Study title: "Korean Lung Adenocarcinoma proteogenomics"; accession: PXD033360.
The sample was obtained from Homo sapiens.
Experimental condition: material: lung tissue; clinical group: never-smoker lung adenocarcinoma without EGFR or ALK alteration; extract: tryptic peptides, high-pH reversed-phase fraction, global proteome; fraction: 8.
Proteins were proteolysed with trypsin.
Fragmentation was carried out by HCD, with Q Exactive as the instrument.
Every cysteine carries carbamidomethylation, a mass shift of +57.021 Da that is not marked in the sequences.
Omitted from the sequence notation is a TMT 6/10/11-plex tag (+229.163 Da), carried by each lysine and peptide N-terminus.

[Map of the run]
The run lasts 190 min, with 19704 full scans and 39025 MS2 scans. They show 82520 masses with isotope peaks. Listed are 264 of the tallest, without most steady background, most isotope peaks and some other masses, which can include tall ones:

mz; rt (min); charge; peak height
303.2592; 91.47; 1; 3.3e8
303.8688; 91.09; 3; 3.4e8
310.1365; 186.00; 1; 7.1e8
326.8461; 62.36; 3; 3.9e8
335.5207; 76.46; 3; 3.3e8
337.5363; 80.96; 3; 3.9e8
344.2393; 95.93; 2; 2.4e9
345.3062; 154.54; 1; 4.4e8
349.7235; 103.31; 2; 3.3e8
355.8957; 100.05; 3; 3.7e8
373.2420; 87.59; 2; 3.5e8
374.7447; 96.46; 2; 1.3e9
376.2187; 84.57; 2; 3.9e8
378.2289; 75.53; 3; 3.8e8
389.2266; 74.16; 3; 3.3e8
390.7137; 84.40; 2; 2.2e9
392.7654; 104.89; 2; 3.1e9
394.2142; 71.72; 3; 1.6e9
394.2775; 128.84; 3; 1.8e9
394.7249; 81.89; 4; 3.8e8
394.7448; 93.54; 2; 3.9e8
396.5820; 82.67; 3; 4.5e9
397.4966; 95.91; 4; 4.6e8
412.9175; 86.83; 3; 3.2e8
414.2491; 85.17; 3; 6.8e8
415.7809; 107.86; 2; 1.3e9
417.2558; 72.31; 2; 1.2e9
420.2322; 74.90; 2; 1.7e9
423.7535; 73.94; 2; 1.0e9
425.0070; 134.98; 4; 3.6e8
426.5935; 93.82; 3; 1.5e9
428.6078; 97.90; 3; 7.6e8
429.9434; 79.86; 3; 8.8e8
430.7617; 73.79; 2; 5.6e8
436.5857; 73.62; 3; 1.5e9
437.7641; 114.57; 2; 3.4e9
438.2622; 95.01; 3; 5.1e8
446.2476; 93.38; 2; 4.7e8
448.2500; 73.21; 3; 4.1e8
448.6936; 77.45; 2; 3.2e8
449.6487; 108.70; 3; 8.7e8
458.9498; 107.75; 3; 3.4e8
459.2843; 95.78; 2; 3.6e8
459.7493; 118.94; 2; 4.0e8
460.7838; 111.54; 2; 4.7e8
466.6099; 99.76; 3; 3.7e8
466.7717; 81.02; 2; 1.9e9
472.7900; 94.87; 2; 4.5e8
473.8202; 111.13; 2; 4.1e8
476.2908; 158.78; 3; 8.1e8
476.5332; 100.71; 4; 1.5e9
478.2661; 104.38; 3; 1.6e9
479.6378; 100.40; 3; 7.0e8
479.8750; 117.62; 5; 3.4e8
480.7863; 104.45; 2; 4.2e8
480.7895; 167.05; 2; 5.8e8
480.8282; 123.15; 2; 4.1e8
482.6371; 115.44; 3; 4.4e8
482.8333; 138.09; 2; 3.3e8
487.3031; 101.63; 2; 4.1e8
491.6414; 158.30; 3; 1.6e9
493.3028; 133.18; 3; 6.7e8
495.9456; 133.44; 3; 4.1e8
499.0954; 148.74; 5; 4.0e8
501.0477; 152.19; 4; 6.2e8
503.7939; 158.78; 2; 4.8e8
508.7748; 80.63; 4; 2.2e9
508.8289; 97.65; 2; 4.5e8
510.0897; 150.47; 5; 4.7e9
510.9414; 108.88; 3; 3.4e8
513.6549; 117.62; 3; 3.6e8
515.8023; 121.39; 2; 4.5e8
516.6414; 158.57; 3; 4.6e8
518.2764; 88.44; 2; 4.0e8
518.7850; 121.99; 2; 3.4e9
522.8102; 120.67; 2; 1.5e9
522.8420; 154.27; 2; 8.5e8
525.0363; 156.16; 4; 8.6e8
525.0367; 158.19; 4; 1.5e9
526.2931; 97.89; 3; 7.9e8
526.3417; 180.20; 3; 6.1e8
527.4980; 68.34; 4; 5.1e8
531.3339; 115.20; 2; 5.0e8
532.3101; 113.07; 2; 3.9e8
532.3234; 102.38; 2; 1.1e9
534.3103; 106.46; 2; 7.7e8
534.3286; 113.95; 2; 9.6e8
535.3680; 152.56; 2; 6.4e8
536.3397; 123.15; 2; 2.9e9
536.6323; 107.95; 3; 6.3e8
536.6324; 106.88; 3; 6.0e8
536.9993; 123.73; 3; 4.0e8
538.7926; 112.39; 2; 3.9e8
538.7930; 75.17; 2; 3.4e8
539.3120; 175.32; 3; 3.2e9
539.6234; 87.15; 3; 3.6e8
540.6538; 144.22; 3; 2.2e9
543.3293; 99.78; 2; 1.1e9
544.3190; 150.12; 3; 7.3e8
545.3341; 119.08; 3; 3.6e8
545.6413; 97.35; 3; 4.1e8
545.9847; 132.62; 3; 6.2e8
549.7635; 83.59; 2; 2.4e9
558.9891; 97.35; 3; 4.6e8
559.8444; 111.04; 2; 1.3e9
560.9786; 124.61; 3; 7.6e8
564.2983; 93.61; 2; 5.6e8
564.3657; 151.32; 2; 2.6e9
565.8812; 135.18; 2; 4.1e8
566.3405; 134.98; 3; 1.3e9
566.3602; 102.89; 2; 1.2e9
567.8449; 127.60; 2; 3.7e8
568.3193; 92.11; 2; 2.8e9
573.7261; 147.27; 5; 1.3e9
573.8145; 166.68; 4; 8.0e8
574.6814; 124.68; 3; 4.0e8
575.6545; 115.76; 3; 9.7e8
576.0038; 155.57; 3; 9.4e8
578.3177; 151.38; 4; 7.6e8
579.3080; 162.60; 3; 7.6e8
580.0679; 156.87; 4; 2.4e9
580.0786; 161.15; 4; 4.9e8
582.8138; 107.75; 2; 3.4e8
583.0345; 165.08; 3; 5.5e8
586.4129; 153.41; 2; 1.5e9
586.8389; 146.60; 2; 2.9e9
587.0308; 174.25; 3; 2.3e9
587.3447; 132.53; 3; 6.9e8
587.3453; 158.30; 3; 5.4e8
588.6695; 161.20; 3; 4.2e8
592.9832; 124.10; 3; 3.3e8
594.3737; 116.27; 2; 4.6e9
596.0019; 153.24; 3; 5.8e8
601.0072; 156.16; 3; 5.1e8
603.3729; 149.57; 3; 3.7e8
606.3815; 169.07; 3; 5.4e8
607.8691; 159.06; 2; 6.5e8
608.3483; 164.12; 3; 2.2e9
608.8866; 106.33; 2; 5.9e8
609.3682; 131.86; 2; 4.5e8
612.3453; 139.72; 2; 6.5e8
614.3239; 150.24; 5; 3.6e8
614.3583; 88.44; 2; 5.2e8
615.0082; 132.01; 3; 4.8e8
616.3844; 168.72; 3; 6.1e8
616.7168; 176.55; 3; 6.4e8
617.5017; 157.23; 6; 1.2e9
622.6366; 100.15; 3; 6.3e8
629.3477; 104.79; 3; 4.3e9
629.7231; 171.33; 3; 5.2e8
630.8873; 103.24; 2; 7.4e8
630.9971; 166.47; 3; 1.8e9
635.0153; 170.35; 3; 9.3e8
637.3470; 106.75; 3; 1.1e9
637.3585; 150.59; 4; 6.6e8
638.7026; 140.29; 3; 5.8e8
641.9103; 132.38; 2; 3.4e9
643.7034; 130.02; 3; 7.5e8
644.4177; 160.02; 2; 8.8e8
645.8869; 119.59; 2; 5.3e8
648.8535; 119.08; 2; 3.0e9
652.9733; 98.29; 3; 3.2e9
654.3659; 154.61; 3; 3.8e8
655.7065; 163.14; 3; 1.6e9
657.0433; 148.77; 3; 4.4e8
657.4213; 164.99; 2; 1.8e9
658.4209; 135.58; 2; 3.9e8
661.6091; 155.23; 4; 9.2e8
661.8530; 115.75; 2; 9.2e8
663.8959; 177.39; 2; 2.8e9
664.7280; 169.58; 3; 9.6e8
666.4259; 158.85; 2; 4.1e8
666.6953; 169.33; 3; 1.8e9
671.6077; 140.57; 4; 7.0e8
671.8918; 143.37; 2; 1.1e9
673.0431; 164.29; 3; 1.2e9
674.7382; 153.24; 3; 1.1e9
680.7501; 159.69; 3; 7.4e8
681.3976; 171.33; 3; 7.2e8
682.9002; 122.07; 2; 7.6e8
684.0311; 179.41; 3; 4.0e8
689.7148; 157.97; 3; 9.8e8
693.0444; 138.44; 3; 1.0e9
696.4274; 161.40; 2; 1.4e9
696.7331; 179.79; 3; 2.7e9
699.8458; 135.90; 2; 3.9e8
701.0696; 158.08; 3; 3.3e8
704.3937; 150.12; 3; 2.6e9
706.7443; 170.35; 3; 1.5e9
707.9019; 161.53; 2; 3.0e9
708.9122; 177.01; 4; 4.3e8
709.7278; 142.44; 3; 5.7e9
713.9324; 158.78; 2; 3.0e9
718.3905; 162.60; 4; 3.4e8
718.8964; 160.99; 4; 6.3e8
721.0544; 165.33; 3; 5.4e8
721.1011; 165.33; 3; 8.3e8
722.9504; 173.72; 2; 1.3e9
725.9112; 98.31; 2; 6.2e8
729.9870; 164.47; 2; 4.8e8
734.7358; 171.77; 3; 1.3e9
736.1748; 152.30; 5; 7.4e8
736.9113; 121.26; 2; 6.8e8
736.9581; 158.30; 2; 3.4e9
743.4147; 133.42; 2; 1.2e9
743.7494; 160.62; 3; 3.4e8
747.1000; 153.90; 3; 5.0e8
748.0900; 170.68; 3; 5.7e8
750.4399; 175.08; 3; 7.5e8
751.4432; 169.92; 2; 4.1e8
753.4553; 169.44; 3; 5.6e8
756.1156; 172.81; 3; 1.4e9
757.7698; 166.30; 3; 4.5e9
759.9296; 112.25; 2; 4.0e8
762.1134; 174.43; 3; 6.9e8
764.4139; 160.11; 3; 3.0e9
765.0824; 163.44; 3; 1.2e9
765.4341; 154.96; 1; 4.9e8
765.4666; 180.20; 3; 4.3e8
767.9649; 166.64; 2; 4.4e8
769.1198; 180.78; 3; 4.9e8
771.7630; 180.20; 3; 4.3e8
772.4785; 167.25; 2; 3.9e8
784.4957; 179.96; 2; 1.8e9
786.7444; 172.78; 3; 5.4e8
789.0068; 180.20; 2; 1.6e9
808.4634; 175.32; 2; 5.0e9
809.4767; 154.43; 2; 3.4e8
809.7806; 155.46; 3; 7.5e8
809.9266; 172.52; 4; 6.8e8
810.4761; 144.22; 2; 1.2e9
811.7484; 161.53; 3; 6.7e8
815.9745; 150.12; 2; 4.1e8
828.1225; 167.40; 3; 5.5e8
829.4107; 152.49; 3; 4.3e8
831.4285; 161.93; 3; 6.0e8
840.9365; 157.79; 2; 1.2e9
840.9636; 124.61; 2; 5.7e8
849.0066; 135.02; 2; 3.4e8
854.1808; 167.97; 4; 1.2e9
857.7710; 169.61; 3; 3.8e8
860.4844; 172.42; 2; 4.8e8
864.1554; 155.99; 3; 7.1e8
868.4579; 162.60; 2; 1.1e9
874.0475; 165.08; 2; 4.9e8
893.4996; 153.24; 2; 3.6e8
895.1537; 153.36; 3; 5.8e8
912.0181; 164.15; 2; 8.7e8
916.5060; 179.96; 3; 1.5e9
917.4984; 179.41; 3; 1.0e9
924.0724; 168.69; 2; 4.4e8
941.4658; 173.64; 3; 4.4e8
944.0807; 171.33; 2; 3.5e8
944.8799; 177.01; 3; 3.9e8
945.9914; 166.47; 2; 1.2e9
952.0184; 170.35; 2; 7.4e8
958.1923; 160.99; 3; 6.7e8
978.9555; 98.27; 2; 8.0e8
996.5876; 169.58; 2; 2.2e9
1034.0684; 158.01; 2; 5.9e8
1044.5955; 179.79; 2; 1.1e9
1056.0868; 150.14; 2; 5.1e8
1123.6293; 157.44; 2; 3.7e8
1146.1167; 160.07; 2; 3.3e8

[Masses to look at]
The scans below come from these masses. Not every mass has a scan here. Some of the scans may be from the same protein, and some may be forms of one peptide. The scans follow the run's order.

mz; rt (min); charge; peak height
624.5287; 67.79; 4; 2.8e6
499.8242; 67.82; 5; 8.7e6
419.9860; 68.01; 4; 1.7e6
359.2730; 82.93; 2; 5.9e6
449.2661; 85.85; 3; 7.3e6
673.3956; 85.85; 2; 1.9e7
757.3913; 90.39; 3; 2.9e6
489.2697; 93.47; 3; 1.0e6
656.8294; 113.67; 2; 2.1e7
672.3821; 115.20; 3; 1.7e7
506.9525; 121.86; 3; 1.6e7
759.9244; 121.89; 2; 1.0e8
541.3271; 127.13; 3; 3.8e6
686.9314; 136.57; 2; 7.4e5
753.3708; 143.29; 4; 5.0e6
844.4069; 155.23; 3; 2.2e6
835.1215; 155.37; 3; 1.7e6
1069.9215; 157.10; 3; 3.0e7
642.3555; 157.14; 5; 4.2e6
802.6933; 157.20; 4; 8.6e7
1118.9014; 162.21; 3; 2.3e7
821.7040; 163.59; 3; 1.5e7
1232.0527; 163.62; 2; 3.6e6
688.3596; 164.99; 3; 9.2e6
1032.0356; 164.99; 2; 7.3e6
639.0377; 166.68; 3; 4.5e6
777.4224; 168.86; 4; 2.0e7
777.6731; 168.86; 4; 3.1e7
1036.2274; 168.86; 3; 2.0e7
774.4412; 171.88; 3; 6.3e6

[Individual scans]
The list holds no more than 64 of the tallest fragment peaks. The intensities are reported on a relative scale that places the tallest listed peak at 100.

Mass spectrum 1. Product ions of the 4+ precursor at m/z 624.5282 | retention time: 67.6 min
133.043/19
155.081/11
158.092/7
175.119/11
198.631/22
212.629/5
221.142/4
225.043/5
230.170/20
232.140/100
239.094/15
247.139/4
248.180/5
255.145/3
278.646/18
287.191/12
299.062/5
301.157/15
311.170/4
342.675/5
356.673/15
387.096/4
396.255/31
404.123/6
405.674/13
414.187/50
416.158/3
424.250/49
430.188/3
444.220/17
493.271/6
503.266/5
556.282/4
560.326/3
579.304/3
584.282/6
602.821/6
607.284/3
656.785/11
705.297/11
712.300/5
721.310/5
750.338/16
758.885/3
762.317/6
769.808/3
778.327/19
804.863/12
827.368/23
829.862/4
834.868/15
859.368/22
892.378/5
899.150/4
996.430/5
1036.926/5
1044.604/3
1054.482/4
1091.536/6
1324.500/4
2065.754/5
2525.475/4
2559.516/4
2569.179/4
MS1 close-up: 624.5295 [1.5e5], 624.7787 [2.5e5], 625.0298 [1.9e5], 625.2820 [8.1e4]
Call: GHCQDINECRHPGTCPDGR (99%)
Annotated peaks: 232.140 y2, 414.187 b5^2+, 424.250 b2, 396.255 a2, 827.368 b5, 859.368 y8, 230.170 whole tag, 778.327 y13^2+, 133.043 imm(C(cam)), 444.220 y4, 750.338 b10^2+, 356.673 b4^2+, 834.868 y14^2+, 405.674 b5-NH3^2+, 287.191 b1, 175.119 y1, 705.297 y6, 656.785 y11^2+, 155.081 internal-PG, 158.092 y1-NH3, 762.317 y7, 404.123 internal-CQD, 584.282 b3, 892.378 y15^2+, 996.430 y9, 712.300 y12-H2O^2+, 721.310 y12^2+, 212.629 b2^2+, 556.282 a3, 430.188 y8^2+, 416.158 internal-PGTC, 769.808 y13-NH3^2+

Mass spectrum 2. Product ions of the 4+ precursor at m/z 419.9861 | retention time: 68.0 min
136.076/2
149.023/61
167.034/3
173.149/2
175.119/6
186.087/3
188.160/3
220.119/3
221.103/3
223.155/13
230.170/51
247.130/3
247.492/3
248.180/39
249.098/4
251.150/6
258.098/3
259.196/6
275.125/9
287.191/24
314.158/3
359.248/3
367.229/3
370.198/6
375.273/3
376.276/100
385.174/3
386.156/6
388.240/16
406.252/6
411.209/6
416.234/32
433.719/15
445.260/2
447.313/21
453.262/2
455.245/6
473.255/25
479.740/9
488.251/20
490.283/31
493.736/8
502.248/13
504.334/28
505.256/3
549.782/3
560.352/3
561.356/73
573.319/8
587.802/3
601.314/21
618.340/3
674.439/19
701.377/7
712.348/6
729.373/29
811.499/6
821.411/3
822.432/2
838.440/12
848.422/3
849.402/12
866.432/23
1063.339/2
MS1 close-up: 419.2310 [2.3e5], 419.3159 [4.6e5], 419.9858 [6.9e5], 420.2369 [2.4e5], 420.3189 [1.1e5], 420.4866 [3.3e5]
Call: GEGQQHHLGGAK (99%)
Annotated peaks: 376.276 y1, 561.356 y4, 230.170 whole tag, 416.234 b2, 729.373 b5, 504.334 y3, 473.255 b3, 287.191 b1, 866.432 b6, 447.313 y2, 601.314 b4, 674.439 y5, 388.240 a2, 433.719 b6^2+, 223.155 internal-HL-CO, 502.248 b7^2+, 849.402 b6-NH3, 838.440 a6, 275.125 internal-HH, 493.736 b7-NH3^2+, 573.319 a4, 701.377 a5, 712.348 b5-NH3, 259.196 a1, 811.499 y6, 251.150 internal-HL, 406.252 y6^2+, 455.245 b3-H2O, 186.087 internal-GQ, 549.782 b8-H2O^2+, 848.422 b6-H2O, 247.130 internal-HH-CO, 359.248 y1-NH3, 445.260 a3

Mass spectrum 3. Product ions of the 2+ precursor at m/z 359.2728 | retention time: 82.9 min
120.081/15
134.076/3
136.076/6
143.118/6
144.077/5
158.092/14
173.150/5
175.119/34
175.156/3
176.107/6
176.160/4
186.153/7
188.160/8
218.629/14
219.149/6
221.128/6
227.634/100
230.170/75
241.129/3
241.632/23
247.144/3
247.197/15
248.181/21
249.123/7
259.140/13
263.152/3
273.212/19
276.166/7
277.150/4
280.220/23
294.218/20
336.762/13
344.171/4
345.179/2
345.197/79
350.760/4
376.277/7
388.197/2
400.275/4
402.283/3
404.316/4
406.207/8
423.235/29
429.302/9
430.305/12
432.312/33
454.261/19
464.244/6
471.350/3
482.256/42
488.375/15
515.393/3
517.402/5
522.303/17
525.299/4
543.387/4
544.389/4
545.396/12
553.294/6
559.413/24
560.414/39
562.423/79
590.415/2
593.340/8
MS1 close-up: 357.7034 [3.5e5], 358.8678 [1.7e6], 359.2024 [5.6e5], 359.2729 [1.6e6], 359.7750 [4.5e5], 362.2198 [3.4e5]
Call: unidentified

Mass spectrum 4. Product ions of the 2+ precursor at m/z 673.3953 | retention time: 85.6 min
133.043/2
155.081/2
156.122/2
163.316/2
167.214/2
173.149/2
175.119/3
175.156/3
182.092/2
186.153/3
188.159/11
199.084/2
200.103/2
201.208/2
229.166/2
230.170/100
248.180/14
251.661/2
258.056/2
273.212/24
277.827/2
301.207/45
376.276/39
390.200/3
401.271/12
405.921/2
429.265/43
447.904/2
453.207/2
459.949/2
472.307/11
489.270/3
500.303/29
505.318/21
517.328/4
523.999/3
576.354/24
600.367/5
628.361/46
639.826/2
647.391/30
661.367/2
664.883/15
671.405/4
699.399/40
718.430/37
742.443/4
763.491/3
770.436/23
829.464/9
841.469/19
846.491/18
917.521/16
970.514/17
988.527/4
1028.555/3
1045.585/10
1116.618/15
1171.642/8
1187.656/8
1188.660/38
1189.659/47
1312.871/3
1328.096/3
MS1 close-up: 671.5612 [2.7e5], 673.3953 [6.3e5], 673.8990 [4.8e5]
Call: AQAQAAAEK (99%)
Annotated peaks: 230.170 whole tag, 628.361 b4, 301.207 b1, 429.265 b2, 699.399 b5, 376.276 y1, 718.430 y5, 647.391 y4, 500.303 b3, 273.212 a1, 576.354 y3, 770.436 b6, 505.318 y2, 841.469 b7, 846.491 y6, 970.514 b8, 917.521 y7, 664.883 parent-NH3^2+, 401.271 a2, 472.307 a3, 1045.585 y8, 829.464 y6-NH3, 600.367 a4, 671.405 a5, 742.443 a6, 1028.555 y8-NH3, 200.103 internal-QA

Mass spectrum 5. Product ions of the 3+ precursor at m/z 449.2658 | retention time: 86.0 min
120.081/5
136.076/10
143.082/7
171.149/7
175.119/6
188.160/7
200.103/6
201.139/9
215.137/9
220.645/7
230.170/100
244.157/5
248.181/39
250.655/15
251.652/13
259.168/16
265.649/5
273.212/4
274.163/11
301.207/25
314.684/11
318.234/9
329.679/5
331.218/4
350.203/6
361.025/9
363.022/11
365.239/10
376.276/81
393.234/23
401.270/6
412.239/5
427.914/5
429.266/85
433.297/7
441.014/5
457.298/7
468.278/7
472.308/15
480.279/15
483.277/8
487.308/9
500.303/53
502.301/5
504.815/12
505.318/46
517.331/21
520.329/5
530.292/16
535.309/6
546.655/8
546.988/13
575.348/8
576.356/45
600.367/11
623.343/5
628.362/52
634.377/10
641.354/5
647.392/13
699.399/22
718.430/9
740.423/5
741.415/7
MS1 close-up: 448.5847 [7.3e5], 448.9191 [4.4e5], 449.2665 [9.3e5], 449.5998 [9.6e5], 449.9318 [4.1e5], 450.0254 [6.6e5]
The same neutral mass as scan 4, in a different charge state and at about the same time. Shared peaks include scan 4's b3, b4, b5, y1, y2, y3, y4 and y5.
Call: AQAQAAAEK (99%)
Annotated peaks: 230.170 whole tag, 429.266 b2, 376.276 y1, 500.303 b3, 628.362 b4, 505.318 y2, 576.356 y3, 301.207 b1, 699.399 b5, 472.308 a3, 647.392 y4, 600.367 a4, 487.308 y2-H2O, 718.430 y5, 483.277 b3-NH3, 143.082 internal-AA, 401.270 a2, 200.103 internal-QA, 244.157 y2-H2O^2+, 412.239 b2-NH3, 273.212 a1

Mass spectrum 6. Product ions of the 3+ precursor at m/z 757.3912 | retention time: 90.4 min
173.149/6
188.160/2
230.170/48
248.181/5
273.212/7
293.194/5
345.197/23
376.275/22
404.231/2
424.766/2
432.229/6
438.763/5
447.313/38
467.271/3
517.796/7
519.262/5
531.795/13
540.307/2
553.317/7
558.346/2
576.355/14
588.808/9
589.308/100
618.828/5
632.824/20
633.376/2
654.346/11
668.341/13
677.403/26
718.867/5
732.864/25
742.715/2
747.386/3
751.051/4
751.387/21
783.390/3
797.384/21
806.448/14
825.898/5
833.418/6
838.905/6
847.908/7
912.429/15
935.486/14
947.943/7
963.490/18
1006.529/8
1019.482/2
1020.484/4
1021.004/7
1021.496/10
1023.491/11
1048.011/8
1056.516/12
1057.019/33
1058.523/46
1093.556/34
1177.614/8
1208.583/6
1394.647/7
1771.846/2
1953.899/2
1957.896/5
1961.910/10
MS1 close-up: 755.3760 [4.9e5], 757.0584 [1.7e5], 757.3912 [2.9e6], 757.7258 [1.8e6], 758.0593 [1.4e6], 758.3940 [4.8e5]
Call: unassigned

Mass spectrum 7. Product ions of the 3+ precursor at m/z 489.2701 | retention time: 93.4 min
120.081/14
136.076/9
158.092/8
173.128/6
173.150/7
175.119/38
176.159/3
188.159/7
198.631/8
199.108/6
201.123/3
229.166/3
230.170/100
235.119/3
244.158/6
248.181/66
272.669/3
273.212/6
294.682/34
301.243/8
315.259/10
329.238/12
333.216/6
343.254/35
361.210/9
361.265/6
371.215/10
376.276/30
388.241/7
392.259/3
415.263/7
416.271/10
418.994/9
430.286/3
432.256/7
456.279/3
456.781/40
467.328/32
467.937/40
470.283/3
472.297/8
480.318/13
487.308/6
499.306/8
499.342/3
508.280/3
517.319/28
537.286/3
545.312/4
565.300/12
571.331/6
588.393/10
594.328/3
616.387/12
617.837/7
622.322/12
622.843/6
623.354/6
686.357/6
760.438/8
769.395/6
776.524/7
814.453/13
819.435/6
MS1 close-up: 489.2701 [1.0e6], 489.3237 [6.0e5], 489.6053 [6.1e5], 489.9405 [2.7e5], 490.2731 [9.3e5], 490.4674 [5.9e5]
Call: VSTVM[+15.9949]DTVGRR (99%)
Annotated peaks: 230.170 whole tag, 467.937 parent-CH4SO^3+, 175.119 y1, 294.682 y5^2+, 517.319 b3, 814.453 b6-CH4SO, 616.387 b4, 329.238 b1, 371.215 y3-NH3, 588.393 a4, 416.271 b2, 499.306 b3-H2O, 301.243 a1, 158.092 y1-NH3, 388.241 y3, 686.357 y6-NH3, 244.158 y4^2+, 571.331 y5-NH3, 487.308 y4, 470.283 y4-NH3

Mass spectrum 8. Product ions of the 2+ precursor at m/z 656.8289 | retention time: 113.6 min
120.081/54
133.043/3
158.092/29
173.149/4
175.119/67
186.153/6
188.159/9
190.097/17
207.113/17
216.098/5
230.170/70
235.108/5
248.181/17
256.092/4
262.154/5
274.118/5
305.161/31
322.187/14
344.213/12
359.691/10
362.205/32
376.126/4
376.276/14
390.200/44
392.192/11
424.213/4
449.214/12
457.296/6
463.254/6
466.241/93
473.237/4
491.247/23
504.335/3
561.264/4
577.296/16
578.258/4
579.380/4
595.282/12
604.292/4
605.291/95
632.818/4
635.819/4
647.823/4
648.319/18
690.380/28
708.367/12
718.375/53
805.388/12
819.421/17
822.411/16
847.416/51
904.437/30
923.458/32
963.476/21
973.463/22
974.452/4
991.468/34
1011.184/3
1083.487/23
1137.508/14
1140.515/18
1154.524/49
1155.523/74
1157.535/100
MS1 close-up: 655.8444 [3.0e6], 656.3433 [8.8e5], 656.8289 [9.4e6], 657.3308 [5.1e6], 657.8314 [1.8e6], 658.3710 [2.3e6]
Call: CTNLEGSFR (99%)
Annotated peaks: 605.291 b3, 466.241 y4, 230.170 whole tag, 175.119 y1, 120.081 imm(F), 718.375 b4, 847.416 b5, 390.200 b1, 991.468 b7, 362.205 a1, 923.458 y8, 305.161 y2-NH3, 904.437 b6, 158.092 y1-NH3, 690.380 a4, 491.247 b2, 973.463 b7-H2O, 963.476 a7, 648.319 parent-NH3^2+, 819.421 a5, 207.113 internal-SF-CO, 822.411 y7, 577.296 a3, 322.187 y2, 595.282 y5, 449.214 y4-NH3, 805.388 y7-NH3, 708.367 y6, 392.192 y3-NH3, 463.254 a2, 216.098 internal-TN, 235.108 internal-SF, 974.452 b7-NH3, 473.237 b2-H2O, 647.823 parent-H2O^2+, 578.258 y5-NH3, 133.043 imm(C(cam))

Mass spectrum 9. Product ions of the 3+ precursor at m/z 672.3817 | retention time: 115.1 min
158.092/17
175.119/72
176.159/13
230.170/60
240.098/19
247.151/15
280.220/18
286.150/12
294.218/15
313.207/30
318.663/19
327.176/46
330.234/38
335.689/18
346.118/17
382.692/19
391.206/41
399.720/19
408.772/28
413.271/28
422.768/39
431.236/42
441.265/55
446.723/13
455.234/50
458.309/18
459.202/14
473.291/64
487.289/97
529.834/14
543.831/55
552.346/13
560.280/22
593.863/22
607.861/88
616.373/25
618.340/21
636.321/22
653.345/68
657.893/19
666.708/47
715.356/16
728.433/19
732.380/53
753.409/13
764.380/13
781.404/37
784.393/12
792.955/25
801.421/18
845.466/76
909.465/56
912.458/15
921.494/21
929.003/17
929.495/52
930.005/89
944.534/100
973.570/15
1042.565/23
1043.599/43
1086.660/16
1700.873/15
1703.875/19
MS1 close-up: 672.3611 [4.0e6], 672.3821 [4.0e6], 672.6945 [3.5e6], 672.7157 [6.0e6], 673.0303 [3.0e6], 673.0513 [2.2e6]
Call: KQEELQQLEQQR (99%)
Annotated peaks: 487.289 b4^2+, 607.861 b6^2+, 175.119 y1, 230.170 whole tag, 543.831 b5^2+, 666.708 parent-NH3^3+, 431.236 y3, 391.206 y9^3+, 422.768 b3^2+, 792.955 b9^2+, 1042.565 y8, 560.280 y4, 728.433 b8^2+, 801.421 y6, 158.092 y1-NH3, 1086.660 b5, 294.218 b1^2+, 973.570 b4, 912.458 y7-NH3, 784.393 y6-NH3, 286.150 y2-NH3

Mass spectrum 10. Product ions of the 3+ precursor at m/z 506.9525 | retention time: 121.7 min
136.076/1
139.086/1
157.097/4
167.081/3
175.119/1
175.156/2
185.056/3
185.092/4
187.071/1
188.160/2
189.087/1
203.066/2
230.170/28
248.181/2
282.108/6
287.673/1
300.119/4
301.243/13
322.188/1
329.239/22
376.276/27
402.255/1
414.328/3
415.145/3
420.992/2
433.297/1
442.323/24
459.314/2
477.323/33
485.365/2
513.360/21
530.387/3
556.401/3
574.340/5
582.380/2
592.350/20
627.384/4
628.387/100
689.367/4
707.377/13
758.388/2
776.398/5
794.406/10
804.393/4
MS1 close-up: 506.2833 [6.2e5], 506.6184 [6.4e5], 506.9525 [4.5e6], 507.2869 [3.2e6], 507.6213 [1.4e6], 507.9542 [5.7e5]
Call: VLADPSDDTK (99%)
Annotated peaks: 628.387 b4, 477.323 y2, 230.170 whole tag, 376.276 y1, 442.323 b2, 329.239 b1, 513.360 b3, 592.350 y3, 707.377 y4, 301.243 a1, 794.406 y5, 282.108 internal-DPS-H2O, 574.340 y3-H2O, 776.398 y5-H2O, 689.367 y4-H2O, 185.092 internal-PS, 157.097 internal-PS-CO, 300.119 internal-DPS, 415.145 internal-DPSD, 167.081 internal-PS-H2O, 185.056 internal-SD-H2O, 414.328 a2, 459.314 y2-H2O, 203.066 internal-SD, 485.365 a3, 287.673 y3-H2O^2+, 187.071 internal-AD

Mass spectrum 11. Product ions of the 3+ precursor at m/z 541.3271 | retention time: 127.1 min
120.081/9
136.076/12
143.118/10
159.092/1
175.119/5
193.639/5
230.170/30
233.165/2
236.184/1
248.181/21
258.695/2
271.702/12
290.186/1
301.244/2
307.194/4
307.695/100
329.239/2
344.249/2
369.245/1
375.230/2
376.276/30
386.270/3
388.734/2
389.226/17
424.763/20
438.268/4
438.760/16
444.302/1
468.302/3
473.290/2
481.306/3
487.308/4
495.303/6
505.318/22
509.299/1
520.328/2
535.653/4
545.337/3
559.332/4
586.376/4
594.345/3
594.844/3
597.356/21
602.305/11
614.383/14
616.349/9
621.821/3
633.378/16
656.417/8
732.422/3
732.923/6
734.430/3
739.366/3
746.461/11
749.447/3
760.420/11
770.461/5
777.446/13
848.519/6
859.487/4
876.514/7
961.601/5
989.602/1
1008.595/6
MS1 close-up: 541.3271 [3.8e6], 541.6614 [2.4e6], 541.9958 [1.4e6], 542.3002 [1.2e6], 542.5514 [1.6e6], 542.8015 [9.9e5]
Call: RIDYVLQEK (90%)
Annotated peaks: 307.695 b3^2+, 376.276 y1, 230.170 whole tag, 505.318 y2, 597.356 b3-NH3, 389.226 b4^2+, 633.378 y3, 438.760 b5^2+, 614.383 b3, 777.446 b4, 136.076 imm(Y), 760.420 b4-NH3, 746.461 y4, 616.349 y3-NH3, 876.514 b5, 1008.595 y6, 495.303 b6^2+, 848.519 a5, 193.639 b1^2+, 961.601 a6, 859.487 b5-NH3, 487.308 y2-H2O, 559.332 b7^2+, 535.653 parent-NH3^3+, 386.270 b1, 749.447 a4, 989.602 b6

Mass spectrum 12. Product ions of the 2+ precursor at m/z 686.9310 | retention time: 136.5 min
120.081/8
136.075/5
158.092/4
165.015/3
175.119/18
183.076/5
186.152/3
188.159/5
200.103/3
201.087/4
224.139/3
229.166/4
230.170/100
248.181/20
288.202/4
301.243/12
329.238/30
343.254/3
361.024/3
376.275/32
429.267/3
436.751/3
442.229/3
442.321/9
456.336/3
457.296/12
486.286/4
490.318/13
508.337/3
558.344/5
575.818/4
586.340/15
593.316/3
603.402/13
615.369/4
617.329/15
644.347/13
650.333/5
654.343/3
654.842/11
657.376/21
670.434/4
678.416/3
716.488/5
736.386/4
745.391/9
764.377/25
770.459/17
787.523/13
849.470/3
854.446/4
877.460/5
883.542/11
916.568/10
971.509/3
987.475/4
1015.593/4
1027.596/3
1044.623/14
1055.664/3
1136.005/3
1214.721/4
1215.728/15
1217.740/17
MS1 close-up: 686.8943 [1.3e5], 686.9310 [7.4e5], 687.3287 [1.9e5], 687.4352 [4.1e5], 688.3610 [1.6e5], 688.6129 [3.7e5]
Call: VQEALLNK (99%)
Annotated peaks: 230.170 whole tag, 376.275 y1, 329.238 b1, 657.376 b4, 770.459 b5, 586.340 b3, 1044.623 y7, 490.318 y2, 787.523 y5, 603.402 y3, 301.243 a1, 457.296 b2, 883.542 b6, 916.568 y6, 716.488 y4, 558.344 a3, 1027.596 y7-NH3, 678.416 parent-NH3^2+, 442.229 internal-QEAL

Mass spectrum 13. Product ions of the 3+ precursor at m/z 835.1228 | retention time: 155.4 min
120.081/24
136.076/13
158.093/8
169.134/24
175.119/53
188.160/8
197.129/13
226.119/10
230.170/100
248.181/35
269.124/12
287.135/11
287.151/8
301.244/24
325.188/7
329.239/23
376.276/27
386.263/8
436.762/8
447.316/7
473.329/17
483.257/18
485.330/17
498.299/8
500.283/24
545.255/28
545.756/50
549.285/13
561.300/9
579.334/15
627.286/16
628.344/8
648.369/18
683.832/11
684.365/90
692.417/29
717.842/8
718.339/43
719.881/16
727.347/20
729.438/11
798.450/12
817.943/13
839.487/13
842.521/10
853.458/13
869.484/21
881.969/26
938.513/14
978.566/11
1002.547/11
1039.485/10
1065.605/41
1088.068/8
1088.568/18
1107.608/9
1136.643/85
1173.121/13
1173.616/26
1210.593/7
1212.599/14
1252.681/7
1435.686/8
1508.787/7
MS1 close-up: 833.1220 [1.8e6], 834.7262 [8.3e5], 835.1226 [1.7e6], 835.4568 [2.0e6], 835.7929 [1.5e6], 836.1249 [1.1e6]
Call: VYSLFREQDAPVAGLQPVER (99%)
Annotated peaks: 230.170 whole tag, 684.365 b9^2+, 1136.643 y11, 175.119 y1, 1065.605 y10, 692.417 b4, 881.969 b14^2+, 301.244 a1, 500.283 y4, 169.134 internal-PV-CO, 120.081 imm(F), 329.239 b1, 869.484 y8, 483.257 y4-NH3, 1088.568 y19^2+ M+1, 719.881 b10^2+, 579.334 b3, 938.513 b15^2+, 197.129 internal-PV, 817.943 b12^2+, 839.487 b5, 853.458 b13^2+, 136.076 imm(Y), 798.450 y7, 978.566 b6-NH3, 1002.547 b16^2+, 287.135 y2-NH3, 226.119 internal-QP, 1107.608 b7-NH3, 628.344 y5, 1088.068 y19^2+, 498.299 b6^2+, 158.093 y1-NH3, 1508.787 y14, 1252.681 b8, 325.188 internal-QPV

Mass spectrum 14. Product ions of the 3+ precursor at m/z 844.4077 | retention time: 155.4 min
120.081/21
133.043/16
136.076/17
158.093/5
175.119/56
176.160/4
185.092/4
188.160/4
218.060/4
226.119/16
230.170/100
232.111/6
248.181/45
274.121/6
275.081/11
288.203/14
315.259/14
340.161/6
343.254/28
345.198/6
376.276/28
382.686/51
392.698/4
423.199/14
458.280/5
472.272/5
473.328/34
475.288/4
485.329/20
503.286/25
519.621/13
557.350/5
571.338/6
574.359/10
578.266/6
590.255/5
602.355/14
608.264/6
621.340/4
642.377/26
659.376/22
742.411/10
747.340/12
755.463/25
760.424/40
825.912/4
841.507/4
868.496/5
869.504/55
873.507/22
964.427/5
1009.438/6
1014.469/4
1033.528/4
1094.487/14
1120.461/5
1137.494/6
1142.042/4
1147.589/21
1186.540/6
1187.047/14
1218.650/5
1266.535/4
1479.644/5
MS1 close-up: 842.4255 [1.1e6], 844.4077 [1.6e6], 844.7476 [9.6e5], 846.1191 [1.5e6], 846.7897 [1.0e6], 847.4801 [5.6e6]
Call: LCVGTLCGGVEQFDCCLRR picked at isotope +2 (99%)
Annotated peaks: 230.170 whole tag, 175.119 y1, 382.686 y5^2+, 760.424 b5, 343.254 b1, 503.286 b2, 659.376 b4, 873.507 b6, 1147.589 b9, 120.081 imm(F), 133.043 imm(C(cam)), 602.355 b3, 315.259 a1, 747.340 y5-NH3, 275.081 internal-CGG, 742.411 b5-H2O, 574.359 a3, 1137.494 y8-NH3, 1009.438 y7-NH3, 158.093 y1-NH3, 590.255 internal-CCLR, 1479.644 y12-NH3, 964.427 y16^2+, 1266.535 y9-NH3, 475.288 a2

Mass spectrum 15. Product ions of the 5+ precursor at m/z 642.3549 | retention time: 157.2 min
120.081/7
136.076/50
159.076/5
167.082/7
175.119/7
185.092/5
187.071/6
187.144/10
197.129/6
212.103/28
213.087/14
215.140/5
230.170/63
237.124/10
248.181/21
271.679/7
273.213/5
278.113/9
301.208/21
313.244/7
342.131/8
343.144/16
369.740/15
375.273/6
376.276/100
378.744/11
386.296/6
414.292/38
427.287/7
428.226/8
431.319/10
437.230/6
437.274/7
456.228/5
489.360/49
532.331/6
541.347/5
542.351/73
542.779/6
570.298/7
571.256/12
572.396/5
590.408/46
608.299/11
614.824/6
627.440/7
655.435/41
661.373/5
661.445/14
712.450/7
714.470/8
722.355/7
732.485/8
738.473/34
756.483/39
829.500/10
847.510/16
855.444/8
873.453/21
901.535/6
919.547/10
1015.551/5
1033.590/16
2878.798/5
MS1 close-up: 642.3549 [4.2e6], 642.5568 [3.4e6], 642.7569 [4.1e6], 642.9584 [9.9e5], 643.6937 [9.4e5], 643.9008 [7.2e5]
Call: AIQLTYNPDESSKPNMIDAATLK (99%)
Annotated peaks: 376.276 y1, 542.351 b3, 230.170 whole tag, 136.076 imm(Y), 489.360 y2, 590.408 y3, 655.435 b4, 756.483 b5, 414.292 b2, 738.473 b5-H2O, 212.103 internal-NP, 873.453 internal-PDESSK, 301.208 b1, 847.510 y6, 1033.590 b7, 343.144 internal-PNM, 213.087 internal-PD, 661.445 y4, 571.256 internal-PNMID, 187.144 internal-LT-CO, 829.500 y6-H2O, 919.547 b6, 278.113 internal-YN, 714.470 y5-H2O, 342.131 internal-PDE, 732.485 y5, 627.440 a4, 901.535 b6-H2O, 532.331 internal-SSK, 386.296 a2, 197.129 internal-LT-H2O, 187.071 internal-DA, 273.213 a1, 456.228 internal-PNMI, 159.076 internal-DA-CO, 572.396 y3-H2O, 661.373 internal-ESSK, 215.140 internal-LT, 185.092 internal-PD-CO

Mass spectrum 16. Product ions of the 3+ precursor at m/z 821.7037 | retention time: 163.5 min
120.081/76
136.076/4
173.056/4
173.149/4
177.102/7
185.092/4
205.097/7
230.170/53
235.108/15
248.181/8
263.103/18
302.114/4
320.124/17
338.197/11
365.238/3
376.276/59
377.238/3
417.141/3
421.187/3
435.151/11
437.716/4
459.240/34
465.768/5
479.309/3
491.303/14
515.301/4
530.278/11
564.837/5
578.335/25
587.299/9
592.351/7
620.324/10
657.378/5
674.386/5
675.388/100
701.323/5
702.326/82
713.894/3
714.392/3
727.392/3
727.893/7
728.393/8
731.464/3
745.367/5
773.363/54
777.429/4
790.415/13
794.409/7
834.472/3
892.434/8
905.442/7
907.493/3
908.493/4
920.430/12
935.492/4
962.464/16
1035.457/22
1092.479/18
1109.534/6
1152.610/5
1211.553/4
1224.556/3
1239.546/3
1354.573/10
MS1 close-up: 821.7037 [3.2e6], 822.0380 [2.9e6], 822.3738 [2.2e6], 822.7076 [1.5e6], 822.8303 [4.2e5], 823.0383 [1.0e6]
Call: GGDAGDAFDGFDFGDDPSDK (99%)
Annotated peaks: 675.388 y4, 702.326 b6, 120.081 imm(F), 376.276 y1, 773.363 b7, 230.170 whole tag, 459.240 b3, 578.335 y3, 1035.457 b9, 263.103 internal-FD, 1092.479 b10, 320.124 internal-FDG, 962.464 y7, 235.108 internal-FD-CO, 491.303 y2, 790.415 y5, 920.430 b8, 530.278 b4, 435.151 internal-DGFD, 338.197 y4^2+, 1354.573 b12, 587.299 b5, 892.434 a8, 205.097 internal-GF, 905.442 y6, 177.102 internal-GF-CO, 1109.534 y8, 657.378 y4-H2O, 745.367 a7, 1211.553 a11, 173.056 internal-GD, 185.092 internal-PS, 1224.556 y9, 1239.546 b11

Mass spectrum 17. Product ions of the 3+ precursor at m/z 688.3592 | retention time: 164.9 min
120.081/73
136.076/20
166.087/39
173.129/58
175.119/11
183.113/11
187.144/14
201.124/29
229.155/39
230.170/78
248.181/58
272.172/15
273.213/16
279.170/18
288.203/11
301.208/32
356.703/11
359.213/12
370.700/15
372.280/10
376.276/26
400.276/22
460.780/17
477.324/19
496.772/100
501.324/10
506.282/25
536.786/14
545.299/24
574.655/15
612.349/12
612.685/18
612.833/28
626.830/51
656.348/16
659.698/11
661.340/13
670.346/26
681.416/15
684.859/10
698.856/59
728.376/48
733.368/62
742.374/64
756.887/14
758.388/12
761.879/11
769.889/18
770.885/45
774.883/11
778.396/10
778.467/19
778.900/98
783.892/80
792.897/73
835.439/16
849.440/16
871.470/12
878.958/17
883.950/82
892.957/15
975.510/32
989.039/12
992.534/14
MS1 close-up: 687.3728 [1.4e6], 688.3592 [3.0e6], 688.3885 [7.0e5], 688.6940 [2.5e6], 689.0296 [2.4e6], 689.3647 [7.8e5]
Call: AVTGYRDPYSGSTISLF (99%)
Annotated peaks: 496.772 b7^2+, 883.950 b15-H2O^2+, 783.892 b13-H2O^2+, 230.170 whole tag, 792.897 b13^2+, 120.081 imm(F), 742.374 b12^2+, 733.368 b12-H2O^2+, 698.856 b11^2+, 173.129 internal-VT-CO, 626.830 b9^2+, 166.087 y1, 301.208 b1, 975.510 b7-NH3, 201.124 internal-VT, 670.346 b10^2+, 545.299 b8^2+, 400.276 b2, 136.076 imm(Y), 279.170 y2, 849.440 b14^2+, 273.213 a1, 892.957 b15^2+, 992.534 b7, 536.786 b8-NH3^2+, 661.340 b10-H2O^2+, 183.113 internal-VT-H2O, 501.324 b3, 372.280 a2

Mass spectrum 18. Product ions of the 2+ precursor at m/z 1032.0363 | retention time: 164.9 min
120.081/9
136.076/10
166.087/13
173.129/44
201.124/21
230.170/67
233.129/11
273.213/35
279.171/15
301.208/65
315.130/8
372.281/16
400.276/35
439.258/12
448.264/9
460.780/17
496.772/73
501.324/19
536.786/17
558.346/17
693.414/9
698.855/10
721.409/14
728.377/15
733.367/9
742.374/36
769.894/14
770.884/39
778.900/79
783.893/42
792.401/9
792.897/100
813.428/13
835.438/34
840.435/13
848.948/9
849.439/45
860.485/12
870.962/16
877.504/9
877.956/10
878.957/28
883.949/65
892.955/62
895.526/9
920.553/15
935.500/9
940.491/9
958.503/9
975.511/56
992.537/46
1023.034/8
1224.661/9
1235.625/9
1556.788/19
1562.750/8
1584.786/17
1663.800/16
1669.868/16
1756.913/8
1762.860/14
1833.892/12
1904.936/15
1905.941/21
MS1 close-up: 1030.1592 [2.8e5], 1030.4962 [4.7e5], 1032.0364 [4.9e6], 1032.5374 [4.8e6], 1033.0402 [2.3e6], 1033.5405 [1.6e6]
The same neutral mass as scan 17, in a different charge state and at about the same time. The peaks in common include scan 17's b7, b11^2+, b12^2+, b13^2+, b14^2+, b15^2+, y1 and y2.
Call: AVTGYRDPYSGSTISLF (99%)
Annotated peaks: 792.897 b13^2+, 230.170 whole tag, 883.949 b15-H2O^2+, 301.208 b1, 892.955 b15^2+, 975.511 b7-NH3, 992.537 b7, 849.439 b14^2+, 173.129 internal-VT-CO, 783.893 b13-H2O^2+, 742.374 b12^2+, 400.276 b2, 273.213 a1, 201.124 internal-VT, 501.324 b3, 1556.788 a13, 1584.786 b13, 558.346 b4, 536.786 b8-NH3^2+, 372.281 a2, 1663.800 y15, 279.171 y2, 1762.860 y16, 721.409 b5, 840.435 b14-H2O^2+, 166.087 y1, 860.485 b6-NH3, 136.076 imm(Y), 698.855 b11^2+, 733.367 b12-H2O^2+, 940.491 b16-H2O^2+, 1235.625 b9-NH3, 877.504 b6, 693.414 a5, 120.081 imm(F), 1023.034 parent-H2O^2+, 1562.750 y14

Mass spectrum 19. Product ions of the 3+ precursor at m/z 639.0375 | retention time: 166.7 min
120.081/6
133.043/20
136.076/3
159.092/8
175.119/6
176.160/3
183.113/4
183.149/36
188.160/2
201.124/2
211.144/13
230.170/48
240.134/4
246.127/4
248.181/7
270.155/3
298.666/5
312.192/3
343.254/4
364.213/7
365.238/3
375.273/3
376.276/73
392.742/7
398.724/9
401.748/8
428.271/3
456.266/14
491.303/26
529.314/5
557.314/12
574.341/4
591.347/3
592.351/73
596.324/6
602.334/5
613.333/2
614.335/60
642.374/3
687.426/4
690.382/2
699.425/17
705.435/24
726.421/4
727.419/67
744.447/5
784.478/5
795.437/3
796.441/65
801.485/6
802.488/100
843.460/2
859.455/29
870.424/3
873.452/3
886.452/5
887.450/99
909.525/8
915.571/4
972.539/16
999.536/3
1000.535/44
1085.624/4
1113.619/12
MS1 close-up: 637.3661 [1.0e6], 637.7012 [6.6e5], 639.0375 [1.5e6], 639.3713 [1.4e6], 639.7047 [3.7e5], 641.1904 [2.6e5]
Call: PETGLCLLPLTDK (99%)
Annotated peaks: 802.488 y5, 887.450 b6, 592.351 y3, 376.276 y1, 727.419 b5, 614.335 b4, 230.170 whole tag, 1000.535 b7, 183.149 internal-LP-CO, 859.455 a6, 491.303 y2, 705.435 y4, 133.043 imm(C(cam)), 699.425 a5, 972.539 a7, 456.266 b2, 211.144 internal-LP, 557.314 b3, 1113.619 b8, 401.748 y5^2+, 392.742 y5-H2O^2+, 596.324 b4-H2O, 784.478 y5-H2O, 529.314 a3, 574.341 y3-H2O, 1085.624 a8, 915.571 y6, 687.426 y4-H2O, 428.271 a2, 312.192 internal-PLT

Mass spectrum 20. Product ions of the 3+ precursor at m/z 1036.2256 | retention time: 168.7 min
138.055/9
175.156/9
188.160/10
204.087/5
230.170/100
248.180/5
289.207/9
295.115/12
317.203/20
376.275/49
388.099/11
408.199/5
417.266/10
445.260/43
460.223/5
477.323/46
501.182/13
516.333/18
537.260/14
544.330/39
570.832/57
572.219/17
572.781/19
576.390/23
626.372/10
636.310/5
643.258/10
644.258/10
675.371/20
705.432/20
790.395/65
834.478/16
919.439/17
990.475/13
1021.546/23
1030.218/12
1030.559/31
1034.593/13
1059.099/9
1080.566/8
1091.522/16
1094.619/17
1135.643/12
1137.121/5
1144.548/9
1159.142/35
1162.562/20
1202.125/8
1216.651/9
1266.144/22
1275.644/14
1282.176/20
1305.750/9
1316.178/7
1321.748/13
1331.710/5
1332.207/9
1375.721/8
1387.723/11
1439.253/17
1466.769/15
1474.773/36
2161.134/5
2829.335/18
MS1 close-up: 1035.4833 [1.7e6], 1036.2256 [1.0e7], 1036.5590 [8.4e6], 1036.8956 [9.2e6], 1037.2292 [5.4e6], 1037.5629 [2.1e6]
Call: SQVMDEATALQLREGLTSIEEVTK (99%)
Annotated peaks: 230.170 whole tag, 790.395 b5, 376.275 y1, 477.323 y2, 445.260 b2, 544.330 b3, 1159.142 y19^2+, 1030.559 parent-NH3^3+, 576.390 y3, 1266.144 b21^2+, 675.371 b4, 317.203 b1, 705.432 y4, 1162.562 b9, 1282.176 y21^2+, 516.333 a3, 919.439 b6, 1094.619 y18^2+, 834.478 y5, 1091.522 b8, 1275.644 b10, 990.475 b7, 1034.593 y7, 1135.643 y8, 1030.218 parent-H2O^3+, 417.266 a2, 1059.099 y17^2+, 1305.750 y10, 1332.207 y22^2+ M+1, 289.207 a1, 1216.651 y20^2+, 1144.548 b9-H2O, 1080.566 b18^2+, 1331.710 y22^2+

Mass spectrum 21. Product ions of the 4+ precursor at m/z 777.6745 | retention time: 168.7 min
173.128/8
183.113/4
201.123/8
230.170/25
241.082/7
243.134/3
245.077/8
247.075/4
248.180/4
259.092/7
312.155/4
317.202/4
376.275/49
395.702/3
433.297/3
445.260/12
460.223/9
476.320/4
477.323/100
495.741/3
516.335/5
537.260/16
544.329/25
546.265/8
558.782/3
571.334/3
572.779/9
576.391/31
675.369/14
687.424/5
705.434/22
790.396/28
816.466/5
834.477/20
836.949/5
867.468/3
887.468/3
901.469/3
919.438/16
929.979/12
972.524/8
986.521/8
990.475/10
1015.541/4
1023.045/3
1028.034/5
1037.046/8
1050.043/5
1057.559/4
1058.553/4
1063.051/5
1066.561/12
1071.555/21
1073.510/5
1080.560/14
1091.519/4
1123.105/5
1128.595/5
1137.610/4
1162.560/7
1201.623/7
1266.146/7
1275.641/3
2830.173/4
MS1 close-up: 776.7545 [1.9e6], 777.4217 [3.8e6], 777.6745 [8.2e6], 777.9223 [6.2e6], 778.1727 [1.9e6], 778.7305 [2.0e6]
Call: SQVMDEATALQLREGLTSIEEVTK picked at isotope +1 (99%)
Annotated peaks: 477.323 y2, 376.275 y1, 576.391 y3, 790.396 b5, 230.170 whole tag, 544.329 b3, 705.434 y4, 1071.555 b18-H2O^2+, 834.477 y5, 919.438 b6, 675.369 b4, 1080.560 b18^2+, 445.260 b2, 929.979 b15^2+, 990.475 b7, 986.521 b16^2+, 1037.046 b17^2+, 201.123 internal-SI, 173.128 internal-SI-CO, 245.077 internal-DE, 1266.146 b21^2+, 1201.623 b20^2+, 1162.560 b9, 259.092 internal-EE, 241.082 internal-EE-H2O, 1028.034 b17-H2O^2+, 1073.510 b8-H2O, 836.949 b13^2+, 687.424 y4-H2O, 816.466 y5-H2O, 1128.595 b19-NH3^2+, 516.335 a3, 317.202 b1, 1091.519 b8, 247.075 internal-MD, 183.113 internal-SI-H2O, 901.469 b14^2+, 243.134 internal-IE, 1275.641 b10

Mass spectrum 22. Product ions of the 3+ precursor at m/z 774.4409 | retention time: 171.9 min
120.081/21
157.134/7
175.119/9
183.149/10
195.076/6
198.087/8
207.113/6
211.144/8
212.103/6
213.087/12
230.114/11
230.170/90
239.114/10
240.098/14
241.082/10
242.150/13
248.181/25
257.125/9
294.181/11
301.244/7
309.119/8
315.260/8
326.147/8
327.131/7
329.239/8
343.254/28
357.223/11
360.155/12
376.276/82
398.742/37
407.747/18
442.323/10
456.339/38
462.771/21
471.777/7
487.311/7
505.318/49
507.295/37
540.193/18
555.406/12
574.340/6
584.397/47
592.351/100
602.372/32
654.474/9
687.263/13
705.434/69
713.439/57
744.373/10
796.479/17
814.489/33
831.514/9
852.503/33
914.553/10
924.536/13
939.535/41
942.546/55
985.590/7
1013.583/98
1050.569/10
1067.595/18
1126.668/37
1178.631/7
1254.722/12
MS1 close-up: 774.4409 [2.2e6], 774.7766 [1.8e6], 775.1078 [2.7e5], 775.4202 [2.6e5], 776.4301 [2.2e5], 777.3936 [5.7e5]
Call: LLQETQALQQSFLSEK (99%)
Annotated peaks: 592.351 y3, 1013.583 b7, 230.170 whole tag, 376.276 y1, 705.434 y4, 713.439 b4, 942.546 b6, 505.318 y2, 584.397 b3, 939.535 y6, 456.339 b2, 1126.668 b8, 852.503 y5, 814.489 b5, 343.254 b1, 120.081 imm(F), 1067.595 y7, 796.479 b5-H2O, 924.536 b6-H2O, 242.150 internal-LQ, 1254.722 b9, 230.114 internal-TQ, 1050.569 y7-NH3, 914.553 a6, 257.125 internal-QQ, 315.260 a1, 985.590 a7, 487.311 y2-H2O, 1178.631 y8-NH3, 574.340 y3-H2O, 212.103 internal-TQ-H2O

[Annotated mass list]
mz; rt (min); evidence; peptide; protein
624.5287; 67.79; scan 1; GHCQDINECRHPGTCPDGR; LTBP2
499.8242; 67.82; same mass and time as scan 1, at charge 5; GHCQDINECRHPGTCPDGR; LTBP2
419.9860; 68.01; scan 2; GEGQQHHLGGAK; FGG
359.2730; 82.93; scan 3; unlabelled; -
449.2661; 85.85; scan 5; AQAQAAAEK; PLEC
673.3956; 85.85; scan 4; AQAQAAAEK; PLEC
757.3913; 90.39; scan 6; unlabelled; -
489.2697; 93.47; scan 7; VSTVM[+15.9949]DTVGRR; ACAD9
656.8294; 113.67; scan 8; CTNLEGSFR; LTBP2
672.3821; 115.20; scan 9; KQEELQQLEQQR; PLEC
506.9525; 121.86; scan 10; VLADPSDDTK; PLEC (or a close relative)
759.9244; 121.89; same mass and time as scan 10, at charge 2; VLADPSDDTK; PLEC (or a close relative)
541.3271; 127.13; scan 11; RIDYVLQEK; -
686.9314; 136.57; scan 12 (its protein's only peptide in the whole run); VQEALLNK; ADGRF5 (rests on one peptide)
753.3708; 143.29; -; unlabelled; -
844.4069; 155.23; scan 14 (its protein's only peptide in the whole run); LCVGTLCGGVEQFDCCLRR picked at isotope +2; IFT172 (rests on one peptide)
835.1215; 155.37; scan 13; VYSLFREQDAPVAGLQPVER; LTBP2
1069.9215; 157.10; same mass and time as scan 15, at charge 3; AIQLTYNPDESSKPNMIDAATLK; FGG
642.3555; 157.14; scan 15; AIQLTYNPDESSKPNMIDAATLK; FGG
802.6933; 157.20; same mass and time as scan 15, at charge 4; AIQLTYNPDESSKPNMIDAATLK; FGG
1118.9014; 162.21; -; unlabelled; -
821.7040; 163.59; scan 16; GGDAGDAFDGFDFGDDPSDK; FGG
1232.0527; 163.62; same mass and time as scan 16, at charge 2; GGDAGDAFDGFDFGDDPSDK; FGG
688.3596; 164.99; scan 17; AVTGYRDPYSGSTISLF; PLEC
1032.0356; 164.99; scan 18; AVTGYRDPYSGSTISLF; PLEC
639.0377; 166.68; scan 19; PETGLCLLPLTDK; PLEC
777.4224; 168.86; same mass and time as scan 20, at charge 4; SQVMDEATALQLREGLTSIEEVTK; PLEC
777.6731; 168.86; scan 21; SQVMDEATALQLREGLTSIEEVTK picked at isotope +1; PLEC
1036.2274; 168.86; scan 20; SQVMDEATALQLREGLTSIEEVTK; PLEC
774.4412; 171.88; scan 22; LLQETQALQQSFLSEK; PLEC

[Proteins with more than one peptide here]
- Scans 1, 8 and 13: 3 peptides of Latent-transforming growth factor beta-binding protein 2 (LTBP2, Q14767). These scans cover residues 68-87, 966-984 and 1025-1033 of its 1821 residues.
- Scans 2, 15 and 16: 3 peptides of Fibrinogen gamma chain (FGG, P02679). These scans cover residues 89-111, 309-328 and 421-432 of its 453 residues.
- Scans 4, 5, 9, 10, 17, 18, 19, 20, 21 and 22: 7 peptides of Plectin (PLEC, Q15149). These scans cover residues 2266-2274, 2621-2636, 2706-2717, 2979-2988, 3012-3024, 3569-3585 and 4037-4060 of its 4684 residues. 1 of the peptides could also come from a close relative.